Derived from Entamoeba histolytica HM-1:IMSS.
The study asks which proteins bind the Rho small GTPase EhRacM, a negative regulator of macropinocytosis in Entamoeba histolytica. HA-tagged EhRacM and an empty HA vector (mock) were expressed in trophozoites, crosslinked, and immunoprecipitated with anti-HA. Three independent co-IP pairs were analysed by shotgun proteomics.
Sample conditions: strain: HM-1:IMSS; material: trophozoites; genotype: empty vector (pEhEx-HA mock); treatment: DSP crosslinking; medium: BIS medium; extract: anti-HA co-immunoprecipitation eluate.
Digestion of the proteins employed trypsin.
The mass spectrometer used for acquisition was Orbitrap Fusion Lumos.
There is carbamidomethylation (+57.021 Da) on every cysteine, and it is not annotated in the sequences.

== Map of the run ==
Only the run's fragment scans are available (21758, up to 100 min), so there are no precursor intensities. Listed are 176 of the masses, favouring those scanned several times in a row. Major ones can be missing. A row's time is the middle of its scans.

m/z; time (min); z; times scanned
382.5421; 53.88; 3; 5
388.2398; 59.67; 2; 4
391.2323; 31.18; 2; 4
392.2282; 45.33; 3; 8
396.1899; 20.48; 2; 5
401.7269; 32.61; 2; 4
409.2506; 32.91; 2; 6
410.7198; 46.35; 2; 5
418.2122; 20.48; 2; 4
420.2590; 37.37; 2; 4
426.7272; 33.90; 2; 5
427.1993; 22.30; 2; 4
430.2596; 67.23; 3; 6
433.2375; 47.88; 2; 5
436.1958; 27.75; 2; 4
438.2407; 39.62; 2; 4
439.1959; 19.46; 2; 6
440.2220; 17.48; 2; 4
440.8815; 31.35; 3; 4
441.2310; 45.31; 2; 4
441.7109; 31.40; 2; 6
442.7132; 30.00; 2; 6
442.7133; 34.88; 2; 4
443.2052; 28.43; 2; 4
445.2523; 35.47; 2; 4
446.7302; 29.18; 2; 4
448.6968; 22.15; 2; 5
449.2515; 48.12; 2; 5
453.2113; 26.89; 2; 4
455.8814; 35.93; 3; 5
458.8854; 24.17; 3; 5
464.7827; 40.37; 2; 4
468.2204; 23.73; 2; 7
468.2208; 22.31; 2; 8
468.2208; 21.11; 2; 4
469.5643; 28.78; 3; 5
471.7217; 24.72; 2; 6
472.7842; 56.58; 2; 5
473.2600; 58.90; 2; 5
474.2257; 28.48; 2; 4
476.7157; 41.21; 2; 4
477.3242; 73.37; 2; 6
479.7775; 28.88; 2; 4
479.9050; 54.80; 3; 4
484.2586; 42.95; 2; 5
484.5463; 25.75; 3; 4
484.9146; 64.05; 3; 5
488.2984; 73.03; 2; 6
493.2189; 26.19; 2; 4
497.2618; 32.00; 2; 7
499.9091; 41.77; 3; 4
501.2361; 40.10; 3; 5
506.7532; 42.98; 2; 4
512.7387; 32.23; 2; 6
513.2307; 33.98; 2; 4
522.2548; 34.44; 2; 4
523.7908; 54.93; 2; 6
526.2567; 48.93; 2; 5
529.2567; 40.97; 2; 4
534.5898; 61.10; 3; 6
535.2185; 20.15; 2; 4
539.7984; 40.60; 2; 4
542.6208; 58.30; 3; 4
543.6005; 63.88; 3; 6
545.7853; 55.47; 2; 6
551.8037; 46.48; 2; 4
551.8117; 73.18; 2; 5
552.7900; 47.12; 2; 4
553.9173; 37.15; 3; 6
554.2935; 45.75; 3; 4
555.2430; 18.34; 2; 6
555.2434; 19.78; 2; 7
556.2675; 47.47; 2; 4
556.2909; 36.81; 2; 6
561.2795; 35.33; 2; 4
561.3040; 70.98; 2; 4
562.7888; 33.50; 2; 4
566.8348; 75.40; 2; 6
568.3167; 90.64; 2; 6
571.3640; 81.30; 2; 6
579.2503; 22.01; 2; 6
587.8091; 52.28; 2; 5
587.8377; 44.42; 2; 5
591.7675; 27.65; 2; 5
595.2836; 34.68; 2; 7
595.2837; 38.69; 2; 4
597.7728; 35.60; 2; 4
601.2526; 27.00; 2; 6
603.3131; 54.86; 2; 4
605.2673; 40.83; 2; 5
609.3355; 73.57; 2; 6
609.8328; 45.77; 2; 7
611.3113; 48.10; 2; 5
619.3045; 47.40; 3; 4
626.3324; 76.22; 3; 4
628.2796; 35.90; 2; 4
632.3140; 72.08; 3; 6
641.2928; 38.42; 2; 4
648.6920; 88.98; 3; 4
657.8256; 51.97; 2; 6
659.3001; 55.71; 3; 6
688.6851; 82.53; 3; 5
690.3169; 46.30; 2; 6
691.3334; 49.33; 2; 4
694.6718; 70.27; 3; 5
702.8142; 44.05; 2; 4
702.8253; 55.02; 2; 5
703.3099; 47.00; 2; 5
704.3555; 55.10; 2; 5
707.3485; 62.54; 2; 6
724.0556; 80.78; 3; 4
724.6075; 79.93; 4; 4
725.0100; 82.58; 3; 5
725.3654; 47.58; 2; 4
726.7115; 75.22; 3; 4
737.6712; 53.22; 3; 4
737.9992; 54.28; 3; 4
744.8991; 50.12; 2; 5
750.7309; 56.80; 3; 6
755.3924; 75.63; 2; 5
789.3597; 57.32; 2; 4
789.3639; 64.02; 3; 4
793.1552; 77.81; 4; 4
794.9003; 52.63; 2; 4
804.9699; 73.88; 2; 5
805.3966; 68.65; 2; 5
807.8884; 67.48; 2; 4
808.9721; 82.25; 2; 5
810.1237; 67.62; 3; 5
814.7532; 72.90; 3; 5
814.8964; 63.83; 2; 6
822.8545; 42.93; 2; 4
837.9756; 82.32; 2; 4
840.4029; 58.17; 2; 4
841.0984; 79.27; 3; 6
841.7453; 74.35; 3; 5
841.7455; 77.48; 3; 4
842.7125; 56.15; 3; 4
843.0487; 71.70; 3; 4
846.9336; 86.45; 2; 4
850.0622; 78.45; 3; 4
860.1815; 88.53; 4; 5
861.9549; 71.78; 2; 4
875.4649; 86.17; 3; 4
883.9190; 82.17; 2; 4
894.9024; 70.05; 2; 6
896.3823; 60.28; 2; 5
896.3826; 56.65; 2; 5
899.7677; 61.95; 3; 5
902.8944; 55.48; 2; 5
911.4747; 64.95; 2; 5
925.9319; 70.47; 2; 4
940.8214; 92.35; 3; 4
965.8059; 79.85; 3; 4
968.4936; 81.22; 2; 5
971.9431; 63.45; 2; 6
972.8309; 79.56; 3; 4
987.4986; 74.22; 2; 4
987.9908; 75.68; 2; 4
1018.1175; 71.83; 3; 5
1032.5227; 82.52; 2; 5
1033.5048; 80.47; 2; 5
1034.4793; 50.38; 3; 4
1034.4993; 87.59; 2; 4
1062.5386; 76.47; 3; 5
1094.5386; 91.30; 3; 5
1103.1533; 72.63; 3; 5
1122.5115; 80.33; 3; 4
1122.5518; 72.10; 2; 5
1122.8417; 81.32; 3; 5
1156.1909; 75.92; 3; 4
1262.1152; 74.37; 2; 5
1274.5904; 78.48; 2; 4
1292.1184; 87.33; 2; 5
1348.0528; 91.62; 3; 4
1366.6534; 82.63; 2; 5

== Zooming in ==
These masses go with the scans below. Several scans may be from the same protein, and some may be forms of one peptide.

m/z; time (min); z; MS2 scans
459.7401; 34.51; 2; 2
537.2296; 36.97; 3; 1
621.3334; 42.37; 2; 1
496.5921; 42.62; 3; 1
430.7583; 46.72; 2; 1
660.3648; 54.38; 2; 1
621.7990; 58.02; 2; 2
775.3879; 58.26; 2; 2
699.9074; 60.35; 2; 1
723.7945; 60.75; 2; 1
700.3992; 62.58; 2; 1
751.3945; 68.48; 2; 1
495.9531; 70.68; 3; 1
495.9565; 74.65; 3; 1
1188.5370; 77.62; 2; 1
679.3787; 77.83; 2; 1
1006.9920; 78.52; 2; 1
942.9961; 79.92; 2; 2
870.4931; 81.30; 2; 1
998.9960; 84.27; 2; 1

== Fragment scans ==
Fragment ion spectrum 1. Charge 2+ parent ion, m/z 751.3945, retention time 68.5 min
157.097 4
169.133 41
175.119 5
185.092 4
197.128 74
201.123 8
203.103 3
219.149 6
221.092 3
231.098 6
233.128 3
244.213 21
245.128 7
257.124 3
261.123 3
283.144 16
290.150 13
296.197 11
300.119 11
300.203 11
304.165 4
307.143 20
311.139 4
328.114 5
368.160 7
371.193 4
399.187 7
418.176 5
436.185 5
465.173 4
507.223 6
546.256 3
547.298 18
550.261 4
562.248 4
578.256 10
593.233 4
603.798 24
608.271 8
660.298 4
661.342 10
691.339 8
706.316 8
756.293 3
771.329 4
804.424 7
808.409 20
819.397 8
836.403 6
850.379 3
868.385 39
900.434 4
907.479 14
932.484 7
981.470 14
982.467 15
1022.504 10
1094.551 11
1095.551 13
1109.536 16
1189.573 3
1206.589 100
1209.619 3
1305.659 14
Marked peaks: y1 = 175.119, y4 = 547.298, y5 = 661.342, y6 = 808.409, y7 = 907.479, y8 = 1022.504, y9 = 1109.536, y10 = 1206.589, y10^2 = 603.798, y11 = 1305.659, b2 = 197.128, b3 = 296.197, y10-NH3 = 1189.573, a2 = 169.133, int. PS-CO = 157.097, int. PS = 185.092, int. PSD = 300.119, int. VPSD = 399.187, int. PSDVF = 546.256, int. PSDVFN = 660.298
First choice: VPVPSDVFNPQFR
Assignment confidence: 99%
Likely also present: AAFYGAPDDHLIIPYTAECK (3+, m/z 751.36): b3 = 290.150, y2 = 307.143, y3 = 436.185, y4 = 507.223, y5 = 608.271, y6 = 771.329, y7 = 868.385, y8 = 981.470, y9 = 1094.551

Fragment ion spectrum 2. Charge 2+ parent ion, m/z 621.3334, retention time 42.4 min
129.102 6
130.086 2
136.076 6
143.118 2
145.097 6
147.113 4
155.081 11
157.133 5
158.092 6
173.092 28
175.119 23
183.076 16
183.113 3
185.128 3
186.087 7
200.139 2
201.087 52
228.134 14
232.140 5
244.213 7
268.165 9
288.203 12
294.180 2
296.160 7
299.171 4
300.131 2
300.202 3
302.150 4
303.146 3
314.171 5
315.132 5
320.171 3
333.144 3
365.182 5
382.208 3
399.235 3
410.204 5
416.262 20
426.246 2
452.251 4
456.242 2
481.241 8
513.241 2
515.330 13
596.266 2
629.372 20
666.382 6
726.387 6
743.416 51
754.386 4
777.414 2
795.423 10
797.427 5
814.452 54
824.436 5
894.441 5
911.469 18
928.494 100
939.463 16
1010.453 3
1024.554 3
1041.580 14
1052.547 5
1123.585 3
Marked peaks: y1 = 175.119, y2 = 288.203, y3 = 416.262, y4 = 515.330, y5 = 629.372, y6 = 743.416, y7 = 814.452, y8 = 928.494, y9 = 1041.580, b2 = 201.087, b3 = 314.171, y1-NH3 = 158.092, y3-NH3 = 399.235, y6-NH3 = 726.387, y7-NH3 = 797.427, y8-NH3 = 911.469, y8-NH3^2 = 456.242, y9-NH3 = 1024.554, b2-H2O = 183.076, b3-H2O = 296.160, b4-H2O = 410.204, b5-H2O = 481.241, b6-NH3 = 596.266, a2 = 173.092, int. AI-CO = 157.133, int. AI = 185.128, int. NA = 186.087, int. IN-CO = 200.139, int. IN = 228.134, int. AIN = 299.171, int. NAN = 300.131
First choice: EAINANNVQIR
Assignment confidence: 99%

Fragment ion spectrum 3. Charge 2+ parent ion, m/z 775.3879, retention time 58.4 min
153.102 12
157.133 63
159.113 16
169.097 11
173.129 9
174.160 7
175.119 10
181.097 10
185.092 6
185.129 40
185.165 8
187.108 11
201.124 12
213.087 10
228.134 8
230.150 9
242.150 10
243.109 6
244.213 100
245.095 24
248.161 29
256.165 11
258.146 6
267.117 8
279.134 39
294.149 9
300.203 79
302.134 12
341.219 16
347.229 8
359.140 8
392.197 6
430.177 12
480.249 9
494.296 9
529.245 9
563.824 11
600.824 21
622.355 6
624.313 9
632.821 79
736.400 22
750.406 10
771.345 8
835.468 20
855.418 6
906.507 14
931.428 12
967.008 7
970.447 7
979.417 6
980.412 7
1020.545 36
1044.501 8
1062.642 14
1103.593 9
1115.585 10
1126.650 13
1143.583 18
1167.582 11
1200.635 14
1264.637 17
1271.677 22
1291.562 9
Marked peaks: y2 = 248.161, y3 = 347.229, y4 = 494.296, y5 = 622.355, y6 = 736.400, y7 = 835.468, y8 = 906.507, y9 = 1020.545, y10 = 1167.582, y11 = 1264.637, y11^2 = 632.821, y2-H2O = 230.150, y11-CH4SO = 1200.635, y11-CH4SO^2 = 600.824, y11-NH3^2 = 624.313, a3 = 258.146, int. PM(ox)N = 359.140, int. PM(ox)NA = 430.177, int. PM(ox)NAV = 529.245
First choice: GDIPM(ox)NAVNQFVTK
Assignment confidence: 99%

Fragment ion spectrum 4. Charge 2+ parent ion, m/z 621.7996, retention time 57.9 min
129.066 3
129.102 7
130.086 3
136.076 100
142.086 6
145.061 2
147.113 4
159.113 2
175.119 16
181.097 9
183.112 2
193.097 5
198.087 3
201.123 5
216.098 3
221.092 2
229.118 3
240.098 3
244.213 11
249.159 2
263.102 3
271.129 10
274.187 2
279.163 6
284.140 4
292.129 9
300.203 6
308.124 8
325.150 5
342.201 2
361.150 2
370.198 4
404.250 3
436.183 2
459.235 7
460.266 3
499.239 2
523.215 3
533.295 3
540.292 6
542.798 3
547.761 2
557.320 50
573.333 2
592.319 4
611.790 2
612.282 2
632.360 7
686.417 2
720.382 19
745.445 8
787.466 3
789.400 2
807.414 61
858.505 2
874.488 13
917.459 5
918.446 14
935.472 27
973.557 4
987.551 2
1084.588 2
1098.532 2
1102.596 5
Marked peaks: y1 = 175.119, y2 = 274.187, y3 = 460.266, y4 = 557.320, y5 = 720.382, y6 = 807.414, y7 = 935.472, y8 = 1098.532, b2 = 145.061, b3 = 308.124, b4 = 436.183, b5 = 523.215, y4-NH3 = 540.292, y6-H2O = 789.400, y7-H2O = 917.459, y7-NH3 = 918.446, y7-H2O^2 = 459.235, int. GY-CO = 193.097, int. QS-H2O = 198.087, int. QS = 216.098, int. GY = 221.092, int. PW = 284.140, int. YQ = 292.129, imm. Y = 136.076
First choice: SGYQSYPWVR
Assignment confidence: 99%

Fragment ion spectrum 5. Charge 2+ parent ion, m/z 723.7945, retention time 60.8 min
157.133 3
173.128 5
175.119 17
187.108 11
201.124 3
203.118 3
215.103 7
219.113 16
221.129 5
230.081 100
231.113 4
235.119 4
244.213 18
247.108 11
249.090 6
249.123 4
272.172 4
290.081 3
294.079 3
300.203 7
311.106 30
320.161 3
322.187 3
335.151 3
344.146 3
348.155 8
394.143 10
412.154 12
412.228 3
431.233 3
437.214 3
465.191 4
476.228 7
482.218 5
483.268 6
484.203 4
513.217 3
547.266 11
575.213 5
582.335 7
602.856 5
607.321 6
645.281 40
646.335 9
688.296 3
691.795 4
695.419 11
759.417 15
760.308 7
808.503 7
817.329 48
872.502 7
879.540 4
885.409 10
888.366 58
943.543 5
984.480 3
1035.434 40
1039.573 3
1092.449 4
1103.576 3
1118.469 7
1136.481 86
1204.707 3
Marked peaks: y1 = 175.119, y2 = 322.187, y3 = 482.218, y4 = 645.281, y5 = 760.308, y6 = 817.329, y7 = 888.366, y8 = 1035.434, y9 = 1136.481, b2 = 311.106, b3 = 412.154, y3-NH3 = 465.191, y9-H2O = 1118.469, b2-CH4SO = 247.108, b3-CH4SO = 348.155, b3-H2O = 394.143, parent-CH4SO^2 = 691.795, int. FA = 219.113, int. TF-CO = 221.129, int. TF-H2O = 231.113, int. M(ox)T = 249.090, int. TF = 249.123, int. TFA = 320.161
First choice: YM(ox)TFAGDYCFR
Assignment confidence: 99%
Likely also present: DVECAILVAGM(ox)PR (2+, m/z 723.86): b2 = 215.103, y2 = 272.172, b3 = 344.146, y4 = 476.228, y5 = 547.266, b5 = 575.213, y6 = 646.335, b6 = 688.296, y7 = 759.417, y8 = 872.502, y9 = 943.543, y10 = 1103.576

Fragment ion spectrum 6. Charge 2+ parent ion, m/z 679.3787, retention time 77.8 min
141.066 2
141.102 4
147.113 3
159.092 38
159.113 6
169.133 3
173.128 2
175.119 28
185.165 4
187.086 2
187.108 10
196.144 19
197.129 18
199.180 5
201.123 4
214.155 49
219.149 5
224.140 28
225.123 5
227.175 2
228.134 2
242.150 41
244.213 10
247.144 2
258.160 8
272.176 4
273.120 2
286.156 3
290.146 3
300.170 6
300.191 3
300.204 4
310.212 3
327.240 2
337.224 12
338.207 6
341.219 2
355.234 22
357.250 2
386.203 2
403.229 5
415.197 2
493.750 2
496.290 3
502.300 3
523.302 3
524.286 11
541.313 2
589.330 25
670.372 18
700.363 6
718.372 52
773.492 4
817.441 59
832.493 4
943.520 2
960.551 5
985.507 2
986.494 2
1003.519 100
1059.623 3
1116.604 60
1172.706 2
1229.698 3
Marked peaks: y1 = 175.119, y2 = 290.146, y3 = 403.229, y4 = 502.300, y5 = 589.330, y6 = 718.372, y7 = 817.441, y8 = 1003.519, y9 = 1116.604, y10 = 1229.698, b2 = 242.150, b3 = 355.234, b4 = 541.313, y2-NH3 = 273.120, y3-NH3 = 386.203, y6-H2O = 700.363, y8-H2O = 985.507, y8-NH3 = 986.494, y8-NH3^2 = 493.750, b2-H2O = 224.140, b2-NH3 = 225.123, b3-H2O = 337.224, b3-NH3 = 338.207, b4-H2O = 523.302, b4-NH3 = 524.286, a2 = 214.155, a3 = 327.240, parent-H2O^2 = 670.372, int. SV-CO = 159.113, int. SV = 187.108, int. LI-CO = 199.180, int. LI = 227.175, int. WV-CO = 258.160, int. IW-CO = 272.176, int. WV = 286.156, int. IW = 300.170, int. SVI = 300.191, int. WVE = 415.197, imm. W = 159.092
First choice: QLIWVESVIDR
Assignment confidence: 99%

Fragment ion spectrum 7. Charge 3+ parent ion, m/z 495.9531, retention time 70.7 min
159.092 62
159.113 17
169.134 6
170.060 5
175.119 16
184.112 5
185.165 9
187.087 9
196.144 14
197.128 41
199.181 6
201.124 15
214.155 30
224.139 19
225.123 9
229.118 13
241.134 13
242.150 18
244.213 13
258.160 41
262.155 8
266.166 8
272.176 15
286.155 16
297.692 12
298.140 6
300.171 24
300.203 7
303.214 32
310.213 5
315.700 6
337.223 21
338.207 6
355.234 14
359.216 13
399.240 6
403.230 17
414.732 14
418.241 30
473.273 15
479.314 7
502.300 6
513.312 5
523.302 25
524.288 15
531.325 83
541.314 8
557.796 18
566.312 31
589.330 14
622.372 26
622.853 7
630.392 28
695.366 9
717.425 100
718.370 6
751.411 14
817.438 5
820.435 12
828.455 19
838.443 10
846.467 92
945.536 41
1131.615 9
Compared with scan 6, the neutral mass is about 128.09 Da heavier. Recurring here: scan 6's b2, b3 and b4. Moved by the same mass: that scan's y1 to 303.214 (y2 here), y2 to 418.241 (y3 here), y3 to 531.325 (y4 here), y4 to 630.392 (y5 here), y5 to 717.425 (y6 here).
Marked peaks: y2 = 303.214, y3 = 418.241, y4 = 531.325, y4^2 = 266.166, y5 = 630.392, y5^2 = 315.700, y6 = 717.425, y6^2 = 359.216, y7 = 846.467, y8 = 945.536, y8^2 = 473.273, y9 = 1131.615, y9^2 = 566.312, y10^2 = 622.853, b2 = 242.150, b3 = 355.234, b4 = 541.314, y4-H2O = 513.312, y7-H2O = 828.455, y7-H2O^2 = 414.732, y9-NH3^2 = 557.796, b2-H2O = 224.139, b2-NH3 = 225.123, b3-H2O = 337.223, b3-NH3 = 338.207, b4-H2O = 523.302, b4-NH3 = 524.288, b5-H2O = 622.372, b6-H2O = 751.411, b7-H2O = 838.443, a2 = 214.155, int. VE-CO = 201.124, int. VE = 229.118, int. WV-CO = 258.160, int. IW-CO = 272.176, int. WV = 286.155, int. IW = 300.171, int. IWV = 399.240, imm. W = 159.092
First choice: QLIWVESVIDRK
Assignment confidence: 99%

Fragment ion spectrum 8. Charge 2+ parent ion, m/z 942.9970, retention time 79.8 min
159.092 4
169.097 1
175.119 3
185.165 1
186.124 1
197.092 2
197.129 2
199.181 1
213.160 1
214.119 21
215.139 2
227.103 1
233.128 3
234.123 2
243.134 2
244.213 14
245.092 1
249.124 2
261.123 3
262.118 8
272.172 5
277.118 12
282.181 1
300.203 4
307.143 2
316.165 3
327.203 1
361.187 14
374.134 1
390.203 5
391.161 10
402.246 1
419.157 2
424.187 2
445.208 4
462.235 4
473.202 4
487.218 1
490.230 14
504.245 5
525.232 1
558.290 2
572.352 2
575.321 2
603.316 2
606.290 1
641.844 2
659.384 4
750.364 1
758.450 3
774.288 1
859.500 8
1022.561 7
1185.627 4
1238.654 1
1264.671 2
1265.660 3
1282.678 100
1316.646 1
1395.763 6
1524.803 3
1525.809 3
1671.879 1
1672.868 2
Marked peaks: y1 = 175.119, y3 = 402.246, y5 = 572.352, y6 = 659.384, y7 = 758.450, y8 = 859.500, y9 = 1022.561, y10 = 1185.627, y11 = 1282.678, y11^2 = 641.844, y12 = 1395.763, y13 = 1524.803, y14 = 1671.879, b2 = 214.119, b3 = 361.187, b4 = 490.230, b5 = 603.316, y11-H2O = 1264.671, y11-NH3 = 1265.660, b2-NH3 = 197.092, b4-NH3 = 473.202, a2 = 186.124, a4 = 462.235, a5 = 575.321, int. EI-CO = 215.139, int. PY-CO = 233.128, int. NF-CO = 234.123, int. EI = 243.134, int. FE-CO = 249.124, int. PY = 261.123, int. NF = 262.118, int. FE = 277.118, int. FEI = 390.203, int. NFE = 391.161, int. PYY = 424.187, int. NFEI = 504.245, int. PYYT = 525.232, y13 iso1 = 1525.809
First choice: VNFEIPYYTVSGLQVR
Assignment confidence: 99%

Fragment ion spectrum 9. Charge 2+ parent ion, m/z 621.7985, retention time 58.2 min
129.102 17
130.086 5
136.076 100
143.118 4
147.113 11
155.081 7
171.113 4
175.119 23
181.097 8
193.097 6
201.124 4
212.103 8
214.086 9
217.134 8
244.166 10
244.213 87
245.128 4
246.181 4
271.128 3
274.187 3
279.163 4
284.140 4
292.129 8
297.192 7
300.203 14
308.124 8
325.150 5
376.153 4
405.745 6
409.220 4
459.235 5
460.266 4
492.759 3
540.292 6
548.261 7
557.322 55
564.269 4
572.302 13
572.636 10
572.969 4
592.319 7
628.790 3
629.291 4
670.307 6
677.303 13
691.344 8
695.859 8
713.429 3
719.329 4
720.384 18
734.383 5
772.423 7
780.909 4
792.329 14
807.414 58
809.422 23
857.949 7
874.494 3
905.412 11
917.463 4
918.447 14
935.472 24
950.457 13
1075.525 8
The same precursor as scan 4 and at about the same time. The peaks in common include scan 4's b3, y1, y2, y3, y4, y5, y6 and y7.
Marked peaks: y1 = 175.119, y2 = 274.187, y3 = 460.266, y4 = 557.322, y5 = 720.384, y6 = 807.414, y7 = 935.472, b3 = 308.124, y4-NH3 = 540.292, y7-H2O = 917.463, y7-NH3 = 918.447, y7-H2O^2 = 459.235, int. PW = 284.140, int. YQ = 292.129, imm. Y = 136.076
First choice: SGYQSYPWVR
Assignment confidence: 99%

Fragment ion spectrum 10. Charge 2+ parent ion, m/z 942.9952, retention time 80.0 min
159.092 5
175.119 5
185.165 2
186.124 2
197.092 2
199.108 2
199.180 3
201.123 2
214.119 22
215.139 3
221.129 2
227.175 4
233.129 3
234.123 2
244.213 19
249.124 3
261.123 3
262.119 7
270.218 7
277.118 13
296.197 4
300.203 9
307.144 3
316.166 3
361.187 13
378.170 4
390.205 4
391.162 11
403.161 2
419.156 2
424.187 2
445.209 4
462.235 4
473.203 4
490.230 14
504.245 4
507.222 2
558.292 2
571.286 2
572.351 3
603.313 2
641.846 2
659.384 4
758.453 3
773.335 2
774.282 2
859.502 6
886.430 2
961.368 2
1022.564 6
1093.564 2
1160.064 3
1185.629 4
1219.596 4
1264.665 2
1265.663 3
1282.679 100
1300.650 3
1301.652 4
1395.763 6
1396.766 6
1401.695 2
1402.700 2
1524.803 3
Same precursor as scan 8 and at about the same time. The peaks in common include scan 8's y7, y8, y9, y10, y11, y11^2, y12 and y13.
Marked peaks: y1 = 175.119, y5 = 572.351, y6 = 659.384, y7 = 758.453, y8 = 859.502, y9 = 1022.564, y10 = 1185.629, y11 = 1282.679, y11^2 = 641.846, y12 = 1395.763, y13 = 1524.803, b2 = 214.119, b3 = 361.187, b4 = 490.230, b5 = 603.313, y11-H2O = 1264.665, y11-NH3 = 1265.663, b2-NH3 = 197.092, b4-NH3 = 473.203, a2 = 186.124, a4 = 462.235, int. TV = 201.123, int. PY-CO = 233.129, int. NF-CO = 234.123, int. FE-CO = 249.124, int. PY = 261.123, int. NF = 262.119, int. FE = 277.118, int. FEI = 390.205, int. NFE = 391.162, int. PYY = 424.187, int. NFEI = 504.245, y12 iso1 = 1396.766
First choice: VNFEIPYYTVSGLQVR
Assignment confidence: 99%

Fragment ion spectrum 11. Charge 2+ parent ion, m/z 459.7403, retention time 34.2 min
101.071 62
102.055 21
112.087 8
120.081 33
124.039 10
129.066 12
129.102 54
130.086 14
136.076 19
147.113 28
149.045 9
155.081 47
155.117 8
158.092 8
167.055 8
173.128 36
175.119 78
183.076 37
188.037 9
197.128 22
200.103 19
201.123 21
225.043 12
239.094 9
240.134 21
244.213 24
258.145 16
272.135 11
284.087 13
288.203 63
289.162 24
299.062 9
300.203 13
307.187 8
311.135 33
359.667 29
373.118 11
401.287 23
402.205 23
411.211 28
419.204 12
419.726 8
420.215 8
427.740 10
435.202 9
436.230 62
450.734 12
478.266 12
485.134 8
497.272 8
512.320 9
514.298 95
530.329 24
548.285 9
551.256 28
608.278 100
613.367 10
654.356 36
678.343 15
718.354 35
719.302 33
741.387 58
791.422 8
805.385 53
Marked peaks: y1 = 175.119, y2 = 288.203, y4 = 514.298, y6 = 718.354, y7 = 805.385, b2 = 201.123, b3 = 258.145, y1-NH3 = 158.092, y4-NH3 = 497.272, y6-CH4SO = 654.356, y7-CH4SO = 741.387, b3-H2O = 240.134, a2 = 173.128, parent-CH4SO^2 = 427.740, parent-H2O^2 = 450.734, imm. E = 102.055, imm. R-NH3 = 112.087
First choice: LSGM(ox)PELR
Assignment confidence: 99%

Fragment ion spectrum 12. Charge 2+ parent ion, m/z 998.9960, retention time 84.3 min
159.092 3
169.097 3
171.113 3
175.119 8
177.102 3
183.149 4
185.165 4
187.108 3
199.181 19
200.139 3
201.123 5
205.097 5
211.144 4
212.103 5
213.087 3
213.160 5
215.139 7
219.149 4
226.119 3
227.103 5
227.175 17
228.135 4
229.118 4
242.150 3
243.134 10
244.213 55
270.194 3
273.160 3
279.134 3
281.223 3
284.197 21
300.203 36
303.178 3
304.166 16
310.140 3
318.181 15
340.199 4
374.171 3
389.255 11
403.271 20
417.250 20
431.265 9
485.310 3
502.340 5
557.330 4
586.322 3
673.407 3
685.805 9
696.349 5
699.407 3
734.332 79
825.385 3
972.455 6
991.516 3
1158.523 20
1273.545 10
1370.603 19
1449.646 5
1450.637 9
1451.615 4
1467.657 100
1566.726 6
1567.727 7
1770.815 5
Marked peaks: y1 = 175.119, y5 = 696.349, y6 = 825.385, y7 = 972.455, y9 = 1158.523, y10 = 1273.545, y11 = 1370.603, y11^2 = 685.805, y12 = 1467.657, y12^2 = 734.332, y13 = 1566.726, y15 = 1770.815, b2 = 227.175, b3 = 284.197, b4 = 431.265, y12-H2O = 1449.646, y12-NH3 = 1450.637, a2 = 199.181, a4 = 403.271, int. IG = 171.113, int. GF-CO = 177.102, int. GF = 205.097, int. PD = 213.087, int. EL-CO = 215.139, int. EL = 243.134, int. GFV = 304.166, int. PPD = 310.140, int. IGF = 318.181, int. IGFV = 417.250, y13 iso1 = 1567.727
First choice: IIGFVPPDGEFELMNYR
Assignment confidence: 99%

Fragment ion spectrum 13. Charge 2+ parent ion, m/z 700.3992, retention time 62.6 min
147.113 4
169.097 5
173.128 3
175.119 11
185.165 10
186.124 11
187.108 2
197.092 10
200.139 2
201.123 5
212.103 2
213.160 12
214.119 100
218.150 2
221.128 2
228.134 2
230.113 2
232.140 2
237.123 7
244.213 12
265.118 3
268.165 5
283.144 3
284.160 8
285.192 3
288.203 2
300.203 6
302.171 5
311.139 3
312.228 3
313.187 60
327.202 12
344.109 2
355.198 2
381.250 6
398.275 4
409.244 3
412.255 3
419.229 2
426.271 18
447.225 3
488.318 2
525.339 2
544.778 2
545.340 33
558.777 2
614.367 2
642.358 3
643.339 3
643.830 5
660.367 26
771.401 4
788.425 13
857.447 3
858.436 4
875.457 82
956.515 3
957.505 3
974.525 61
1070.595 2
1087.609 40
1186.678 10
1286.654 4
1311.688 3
Marked peaks: y1 = 175.119, y2 = 288.203, y4 = 488.318, y5 = 545.340, y6 = 660.367, y7 = 788.425, y8 = 875.457, y9 = 974.525, y10 = 1087.609, y11 = 1186.678, b2 = 214.119, b3 = 313.187, b4 = 426.271, b5 = 525.339, y6-H2O = 642.358, y6-NH3 = 643.339, y7-NH3 = 771.401, y8-H2O = 857.447, y8-NH3 = 858.436, y9-H2O = 956.515, y9-NH3 = 957.505, b2-NH3 = 197.092, b4-NH3 = 409.244, a2 = 186.124, a3 = 285.192, a4 = 398.275, int. VS-H2O = 169.097, int. SL-CO = 173.128, int. VL-CO = 185.165, int. VS = 187.108, int. SL = 201.123, int. VL = 213.160, int. VLV = 312.228, int. NVL = 327.202
First choice: VNVLVSQN(deam)GSLLR
Assignment confidence: 99%

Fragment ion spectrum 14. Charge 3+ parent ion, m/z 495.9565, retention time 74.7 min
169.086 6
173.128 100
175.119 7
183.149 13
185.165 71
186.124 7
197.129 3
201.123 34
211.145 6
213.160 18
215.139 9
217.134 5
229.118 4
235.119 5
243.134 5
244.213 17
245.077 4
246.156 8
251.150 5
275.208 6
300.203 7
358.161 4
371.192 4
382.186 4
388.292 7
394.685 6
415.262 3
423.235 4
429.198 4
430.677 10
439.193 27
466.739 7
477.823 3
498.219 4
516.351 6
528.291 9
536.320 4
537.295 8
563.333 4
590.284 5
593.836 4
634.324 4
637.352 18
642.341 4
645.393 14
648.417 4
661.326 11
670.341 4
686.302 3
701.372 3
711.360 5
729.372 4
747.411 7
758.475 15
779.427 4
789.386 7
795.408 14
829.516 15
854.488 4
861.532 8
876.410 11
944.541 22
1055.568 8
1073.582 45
Marked peaks: y2 = 275.208, y3 = 388.292, y4 = 516.351, y5 = 645.393, y6 = 758.475, y7 = 829.516, y7^2 = 415.262, y8 = 944.541, y9 = 1073.582, y9^2 = 537.295, y10^2 = 593.836, y11^2 = 637.352, b2 = 213.160, y9-H2O = 1055.568, y9-H2O^2 = 528.291, a2 = 185.165, int. IED = 358.161, int. LEQ = 371.192, int. IEDA = 429.198
First choice: VISIEDALEQLKK
Assignment confidence: 99%

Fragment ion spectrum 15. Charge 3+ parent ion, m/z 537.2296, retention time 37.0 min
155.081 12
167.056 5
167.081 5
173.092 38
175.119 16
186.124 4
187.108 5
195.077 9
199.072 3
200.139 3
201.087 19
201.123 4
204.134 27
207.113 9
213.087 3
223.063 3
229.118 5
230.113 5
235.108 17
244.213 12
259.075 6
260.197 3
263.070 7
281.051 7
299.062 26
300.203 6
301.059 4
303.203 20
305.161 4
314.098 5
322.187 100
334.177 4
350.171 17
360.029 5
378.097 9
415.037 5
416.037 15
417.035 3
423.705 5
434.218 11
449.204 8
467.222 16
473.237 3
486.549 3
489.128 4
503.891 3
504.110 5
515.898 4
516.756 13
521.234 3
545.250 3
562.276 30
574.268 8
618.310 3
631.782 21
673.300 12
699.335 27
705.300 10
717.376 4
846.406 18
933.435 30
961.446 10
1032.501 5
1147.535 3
Marked peaks: y1 = 175.119, y3 = 434.218, y4 = 562.276, y5 = 699.335, y5^2 = 350.171, y6 = 846.406, y6^2 = 423.705, y7 = 933.435, y7^2 = 467.222, y8 = 1032.501, y8^2 = 516.756, y9 = 1147.535, y9^2 = 574.268, y10^2 = 631.782, y11^2 = 705.300, b2 = 201.087, y4-NH3 = 545.250, y11-CH4SO^2 = 673.300, a2 = 173.092, parent-CH4SO^3 = 515.898, int. VS = 187.108, int. SF-CO = 207.113, int. SF = 235.108, int. M(ox)D = 263.070, int. VSF = 334.177, int. M(ox)DD = 378.097, int. DVSF = 449.204
First choice: AEM(ox)DDVSFHQCVR
Assignment confidence: 99%

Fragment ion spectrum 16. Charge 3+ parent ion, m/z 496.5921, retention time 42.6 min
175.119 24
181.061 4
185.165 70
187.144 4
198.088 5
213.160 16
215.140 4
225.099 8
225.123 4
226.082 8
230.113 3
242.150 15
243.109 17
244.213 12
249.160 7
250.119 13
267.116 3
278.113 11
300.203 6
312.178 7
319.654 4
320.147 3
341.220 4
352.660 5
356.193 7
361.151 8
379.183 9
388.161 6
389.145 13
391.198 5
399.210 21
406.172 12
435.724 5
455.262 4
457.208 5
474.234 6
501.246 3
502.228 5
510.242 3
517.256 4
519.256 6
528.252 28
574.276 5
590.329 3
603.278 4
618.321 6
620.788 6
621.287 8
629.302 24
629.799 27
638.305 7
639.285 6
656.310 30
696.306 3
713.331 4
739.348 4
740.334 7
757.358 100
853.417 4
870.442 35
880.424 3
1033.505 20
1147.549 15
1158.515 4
Marked peaks: y1 = 175.119, y2 = 312.178, y3 = 399.210, y4 = 528.252, y5 = 656.310, y6 = 757.358, y6^2 = 379.183, y7 = 870.442, y7^2 = 435.724, y8 = 1033.505, y8^2 = 517.256, y9 = 1147.549, y9^2 = 574.276, y10^2 = 638.305, b2 = 213.160, b3 = 341.220, b4 = 455.262, b5 = 618.321, y4-H2O = 510.242, y5-NH3 = 639.285, y5-H2O^2 = 319.654, y5-NH3^2 = 320.147, y6-H2O = 739.348, y6-NH3 = 740.334, y7-NH3 = 853.417, y10-H2O^2 = 629.302, y10-NH3^2 = 629.799, a2 = 185.165, a5 = 590.329, int. IT-CO = 187.144, int. IT = 215.140, int. SH = 225.099, int. TQ = 230.113, int. LQ = 242.150, int. QN = 243.109, int. NY-CO = 250.119, int. NY = 278.113, int. LQN = 356.193, int. NYI = 391.198, int. QNY = 406.172, int. LQNY = 519.256
First choice: VLQNYITQESHR
Assignment confidence: 99%

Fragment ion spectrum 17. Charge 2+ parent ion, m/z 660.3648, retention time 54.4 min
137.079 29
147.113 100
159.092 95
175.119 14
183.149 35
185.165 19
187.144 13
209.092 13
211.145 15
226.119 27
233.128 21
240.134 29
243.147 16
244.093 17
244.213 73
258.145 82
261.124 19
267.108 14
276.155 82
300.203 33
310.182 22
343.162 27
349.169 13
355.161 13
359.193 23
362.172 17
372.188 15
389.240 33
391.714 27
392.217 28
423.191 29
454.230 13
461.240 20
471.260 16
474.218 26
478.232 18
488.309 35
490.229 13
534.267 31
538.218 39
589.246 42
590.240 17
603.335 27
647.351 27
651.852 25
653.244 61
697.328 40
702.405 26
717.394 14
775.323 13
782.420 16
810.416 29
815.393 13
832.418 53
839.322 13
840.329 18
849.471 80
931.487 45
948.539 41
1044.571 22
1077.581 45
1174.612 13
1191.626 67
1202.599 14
Marked peaks: y1 = 147.113, y2 = 276.155, y3 = 389.240, y4 = 488.309, y5 = 603.335, y6 = 702.405, y7 = 849.471, y8 = 948.539, y9 = 1077.581, y10 = 1191.626, b2 = 243.147, b3 = 372.188, b4 = 471.260, b6 = 717.394, b7 = 832.418, b8 = 931.487, b9 = 1044.571, y2-H2O = 258.145, b2-NH3 = 226.119, b3-NH3 = 355.161, b4-NH3 = 454.230, b7-NH3 = 815.393, parent-NH3^2 = 651.852, int. NE = 244.093, int. NEV = 343.162, int. FVD = 362.172, int. VFVD = 461.240, int. NEVF = 490.229
First choice: KNEVFVDVIEK
Assignment confidence: 99%
Likely also present: YPIEHGIVNNWDDM(ox)EK (3+, m/z 659.30): b2 = 261.124, y3 = 423.191, y4 = 538.218, y5 = 653.244, b6 = 697.328, b7 = 810.416, y6 = 839.322

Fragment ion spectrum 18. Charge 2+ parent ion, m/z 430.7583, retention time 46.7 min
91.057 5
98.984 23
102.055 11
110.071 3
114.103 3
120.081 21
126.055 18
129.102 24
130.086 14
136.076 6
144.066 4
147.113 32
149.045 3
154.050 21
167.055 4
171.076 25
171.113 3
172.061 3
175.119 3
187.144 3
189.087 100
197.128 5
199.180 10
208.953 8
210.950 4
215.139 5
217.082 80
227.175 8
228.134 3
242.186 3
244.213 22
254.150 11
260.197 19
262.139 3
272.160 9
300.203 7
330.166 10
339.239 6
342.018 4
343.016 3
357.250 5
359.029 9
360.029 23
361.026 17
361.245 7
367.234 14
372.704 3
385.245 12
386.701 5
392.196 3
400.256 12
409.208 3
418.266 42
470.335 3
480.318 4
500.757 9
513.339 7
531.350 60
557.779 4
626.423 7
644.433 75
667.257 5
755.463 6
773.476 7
Marked peaks: y1 = 147.113, y2 = 260.197, y3 = 361.245, y4 = 418.266, y5 = 531.350, y6 = 644.433, y7 = 773.476, b2 = 217.082, b3 = 330.166, y1-H2O = 129.102, y1-NH3 = 130.086, y2-H2O = 242.186, y4-H2O = 400.256, y5-H2O = 513.339, y6-H2O = 626.423, y7-H2O = 755.463, a2 = 189.087, int. LG = 171.113, int. TI-CO = 187.144, int. TI-H2O = 197.128, int. IL-CO = 199.180, int. TI = 215.139, int. IL = 227.175, int. LGT-H2O = 254.150, int. LGT = 272.160, int. ILGT = 385.245, imm. E = 102.055
First choice: SEILGTIK
Assignment confidence: 99%

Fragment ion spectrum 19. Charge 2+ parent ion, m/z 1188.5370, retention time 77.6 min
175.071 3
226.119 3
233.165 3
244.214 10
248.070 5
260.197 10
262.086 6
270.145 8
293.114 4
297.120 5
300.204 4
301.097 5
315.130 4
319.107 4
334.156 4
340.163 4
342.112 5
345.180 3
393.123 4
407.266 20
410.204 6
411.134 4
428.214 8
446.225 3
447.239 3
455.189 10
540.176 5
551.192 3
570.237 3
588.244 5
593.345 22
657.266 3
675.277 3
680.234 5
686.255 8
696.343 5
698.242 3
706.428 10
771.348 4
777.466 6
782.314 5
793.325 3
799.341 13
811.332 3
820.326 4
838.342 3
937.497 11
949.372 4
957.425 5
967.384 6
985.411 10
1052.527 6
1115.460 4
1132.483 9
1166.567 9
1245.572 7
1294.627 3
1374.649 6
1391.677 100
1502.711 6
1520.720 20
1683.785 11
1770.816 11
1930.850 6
Marked peaks: y2 = 260.197, y3 = 407.266, y4 = 593.345, y5 = 706.428, y6 = 777.466, y7 = 937.497, y8 = 1052.527, y9 = 1166.567, y10 = 1294.627, y11 = 1391.677, y11^2 = 696.343, y12 = 1520.720, y13 = 1683.785, y14 = 1770.816, y15 = 1930.850, b2 = 175.071, b4 = 345.180, b5 = 446.225, y11-NH3 = 1374.649, y12-H2O = 1502.711, b3-H2O = 270.145, b5-H2O = 428.214, b6-H2O = 588.244, b7-H2O = 675.277, b8-H2O = 838.342, b9-H2O = 967.384, int. PQ = 226.119, int. CS = 248.070, int. TC = 262.086, int. YE = 293.114, int. GTC-H2O = 301.097, int. GTC = 319.107, int. WF = 334.156, int. PQN = 340.163, int. CSY-H2O = 393.123, int. CSY = 411.134, int. LWF = 447.239, int. PQND = 455.189, int. CSYE = 540.176, int. PQNDCA = 686.255
First choice: SSIGTCSYEPQNDCALWFIK
Assignment confidence: 99%

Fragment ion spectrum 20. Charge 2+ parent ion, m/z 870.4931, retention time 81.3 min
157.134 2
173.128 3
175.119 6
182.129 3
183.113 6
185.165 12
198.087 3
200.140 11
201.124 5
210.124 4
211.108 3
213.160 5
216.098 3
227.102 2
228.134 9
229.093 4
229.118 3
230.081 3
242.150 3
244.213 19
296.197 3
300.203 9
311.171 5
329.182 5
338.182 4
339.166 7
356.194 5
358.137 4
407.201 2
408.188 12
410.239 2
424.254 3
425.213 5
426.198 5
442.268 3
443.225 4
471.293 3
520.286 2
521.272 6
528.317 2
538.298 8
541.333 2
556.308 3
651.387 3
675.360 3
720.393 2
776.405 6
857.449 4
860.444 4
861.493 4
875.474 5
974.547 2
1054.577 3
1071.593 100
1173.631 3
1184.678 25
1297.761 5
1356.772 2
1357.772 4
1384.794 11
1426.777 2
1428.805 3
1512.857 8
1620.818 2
Marked peaks: y1 = 175.119, y6 = 675.360, y7 = 776.405, y8 = 875.474, y9 = 974.547, y10 = 1071.593, y11 = 1184.678, y12 = 1297.761, y13 = 1384.794, y14 = 1512.857, b2 = 228.134, b3 = 356.194, b4 = 443.225, b5 = 556.308, y10-NH3 = 1054.577, b2-H2O = 210.124, b2-NH3 = 211.108, b3-H2O = 338.182, b3-NH3 = 339.166, b4-H2O = 425.213, b4-NH3 = 426.198, b5-H2O = 538.298, b6-H2O = 651.387, a2 = 200.140, a5 = 528.317, parent-H2O^2 = 861.493, int. SL-CO = 173.128, int. SL-H2O = 183.113, int. QS-H2O = 198.087, int. SL = 201.124, int. QS = 216.098, int. PVV = 296.197, int. QSL-H2O = 311.171, int. QSL = 329.182, int. QSLL = 442.268
First choice: QVQSLLPVVTGAVSWR
Assignment confidence: 99%

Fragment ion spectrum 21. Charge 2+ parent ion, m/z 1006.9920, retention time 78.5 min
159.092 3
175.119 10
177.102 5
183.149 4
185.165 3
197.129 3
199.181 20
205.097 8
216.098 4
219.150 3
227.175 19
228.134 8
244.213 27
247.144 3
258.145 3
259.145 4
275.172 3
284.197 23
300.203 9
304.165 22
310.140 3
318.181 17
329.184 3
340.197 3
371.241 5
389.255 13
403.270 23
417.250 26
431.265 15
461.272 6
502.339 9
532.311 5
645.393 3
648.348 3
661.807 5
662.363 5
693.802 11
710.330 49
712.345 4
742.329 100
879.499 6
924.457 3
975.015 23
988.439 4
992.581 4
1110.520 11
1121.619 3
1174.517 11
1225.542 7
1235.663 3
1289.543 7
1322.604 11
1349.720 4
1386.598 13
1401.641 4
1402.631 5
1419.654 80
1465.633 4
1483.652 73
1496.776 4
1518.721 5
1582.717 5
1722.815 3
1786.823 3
Relative to scan 12, this peptide measures about 15.99 Da heavier. Recurring here: that scan's b2, b3, b4 and y1. Shifted by that mass, divided by the ion's charge: that scan's y5 to 712.345, y9 to 1174.517, y10 to 1289.543, y11 to 1386.598, y11^2 to 693.802.
Marked peaks: y1 = 175.119, y5 = 712.345, y9 = 1174.517, y10 = 1289.543, y11 = 1386.598, y11^2 = 693.802, y12 = 1483.652, y12^2 = 742.329, y13 = 1582.717, y15 = 1786.823, b2 = 227.175, b3 = 284.197, b4 = 431.265, y5-CH4SO = 648.348, y7-CH4SO = 924.457, y9-CH4SO = 1110.520, y10-CH4SO = 1225.542, y11-CH4SO = 1322.604, y11-CH4SO^2 = 661.807, y12-CH4SO = 1419.654, y12-H2O = 1465.633, y12-CH4SO^2 = 710.330, y13-CH4SO = 1518.721, y15-CH4SO = 1722.815, a2 = 199.181, a4 = 403.270, int. GF-CO = 177.102, int. VP = 197.129, int. GF = 205.097, int. FV-CO = 219.150, int. FV = 247.144, int. GFV = 304.165, int. PPD = 310.140, int. IGF = 318.181, int. IGFV = 417.250
First choice: IIGFVPPDGEFELM(ox)NYR
Assignment confidence: 99%

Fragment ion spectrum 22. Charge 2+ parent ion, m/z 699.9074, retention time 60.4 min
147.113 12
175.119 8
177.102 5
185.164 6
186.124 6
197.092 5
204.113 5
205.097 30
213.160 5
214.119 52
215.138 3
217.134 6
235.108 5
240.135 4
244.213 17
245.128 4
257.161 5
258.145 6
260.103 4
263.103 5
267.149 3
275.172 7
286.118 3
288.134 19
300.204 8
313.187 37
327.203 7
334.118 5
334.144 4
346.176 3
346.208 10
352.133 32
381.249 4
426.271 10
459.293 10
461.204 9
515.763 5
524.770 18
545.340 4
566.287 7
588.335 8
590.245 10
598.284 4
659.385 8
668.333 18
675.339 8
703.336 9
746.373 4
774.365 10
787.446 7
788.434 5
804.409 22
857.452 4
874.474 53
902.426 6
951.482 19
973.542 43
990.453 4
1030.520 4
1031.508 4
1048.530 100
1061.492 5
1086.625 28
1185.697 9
Compared with scan 13, the neutral mass is about 0.98 Da lighter. Recurring here: that scan's b2, b3, b4, y1 and y5. Moved by the same mass: that scan's y6 to 659.385, y7 to 787.446, y8 to 874.474, y9 to 973.542, y10 to 1086.625.
Marked peaks: y1 = 175.119, y5 = 545.340, y6 = 659.385, y7 = 787.446, y8 = 874.474, y9 = 973.542, y10 = 1086.625, y11 = 1185.697, b2 = 214.119, b3 = 313.187, b4 = 426.271, y8-NH3 = 857.452, b2-NH3 = 197.092, a2 = 186.124, int. GSL-H2O = 240.135, int. GSL = 258.145, int. NVL = 327.203
First choice: VNVLVSQNGSLLR
Assignment confidence: 99%
Likely also present: FGM(ox)PFTDELAQK (2+, m/z 700.33): y1 = 147.113, b2 = 205.097, y2 = 275.172, y3 = 346.208, b3 = 352.133, y4 = 459.293, y5 = 588.335, y7 = 804.409, y8 = 951.482, y9 = 1048.530

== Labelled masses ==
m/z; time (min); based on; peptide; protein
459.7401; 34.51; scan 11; LSGM(ox)PELR; AP-1 complex subunit mu-2, putative (A0A8U0WP62)
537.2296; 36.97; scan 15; AEM(ox)DDVSFHQCVR; AP-1 complex subunit mu-2, putative (A0A8U0WP62)
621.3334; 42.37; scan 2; EAINANNVQIR; AP-1 complex subunit mu-2, putative (A0A8U0WP62)
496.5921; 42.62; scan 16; VLQNYITQESHR; AP-1 complex subunit mu-2, putative (A0A8U0WP62)
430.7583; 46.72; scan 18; SEILGTIK; AP-1 complex subunit mu-2, putative (A0A8U0WP62)
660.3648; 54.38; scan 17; KNEVFVDVIEK; AP-1 complex subunit mu-2, putative (A0A8U0WP62)
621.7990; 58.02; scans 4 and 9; SGYQSYPWVR; AP-1 complex subunit mu-2, putative (A0A8U0WP62)
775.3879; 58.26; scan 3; GDIPM(ox)NAVNQFVTK; AP-1 complex subunit mu-2, putative (A0A8U0WP62)
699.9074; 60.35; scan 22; VNVLVSQNGSLLR; AP-1 complex subunit mu-2, putative (A0A8U0WP62)
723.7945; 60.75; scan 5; YM(ox)TFAGDYCFR; AP-1 complex subunit mu-2, putative (A0A8U0WP62)
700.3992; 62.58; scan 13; VNVLVSQN(deam)GSLLR; AP-1 complex subunit mu-2, putative (A0A8U0WP62)
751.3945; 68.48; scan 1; VPVPSDVFNPQFR; AP-1 complex subunit mu-2, putative (A0A8U0WP62)
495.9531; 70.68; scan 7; QLIWVESVIDRK; AP-1 complex subunit mu-2, putative (A0A8U0WP62)
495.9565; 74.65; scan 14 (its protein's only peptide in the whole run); VISIEDALEQLKK; UEV domain-containing protein (C4M9S4) (rests on one peptide)
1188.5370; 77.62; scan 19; SSIGTCSYEPQNDCALWFIK; AP-1 complex subunit mu-2, putative (A0A8U0WP62)
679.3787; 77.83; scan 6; QLIWVESVIDR; AP-1 complex subunit mu-2, putative (A0A8U0WP62)
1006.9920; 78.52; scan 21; IIGFVPPDGEFELM(ox)NYR; AP-1 complex subunit mu-2, putative (A0A8U0WP62)
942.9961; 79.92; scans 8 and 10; VNFEIPYYTVSGLQVR; AP-1 complex subunit mu-2, putative (A0A8U0WP62)
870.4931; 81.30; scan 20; QVQSLLPVVTGAVSWR; AP-1 complex subunit mu-2, putative (A0A8U0WP62)
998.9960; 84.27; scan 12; IIGFVPPDGEFELMNYR; AP-1 complex subunit mu-2, putative (A0A8U0WP62)

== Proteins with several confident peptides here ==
- Scans 1, 2, 3, 4, 5, 6, 7, 8, 9, 10, 11, 12, 13, 15, 16, 17, 18, 19, 20, 21 and 22: 17 peptides of AP-1 complex subunit mu-2, putative (EHI_124460, A0A8U0WP62). These scans cover residues 23-36, 129-140, 145-160, 168-199, 204-211, 235-247, 256-272, 279-290, 307-350, 383-398 and 406-426 of its 427 residues.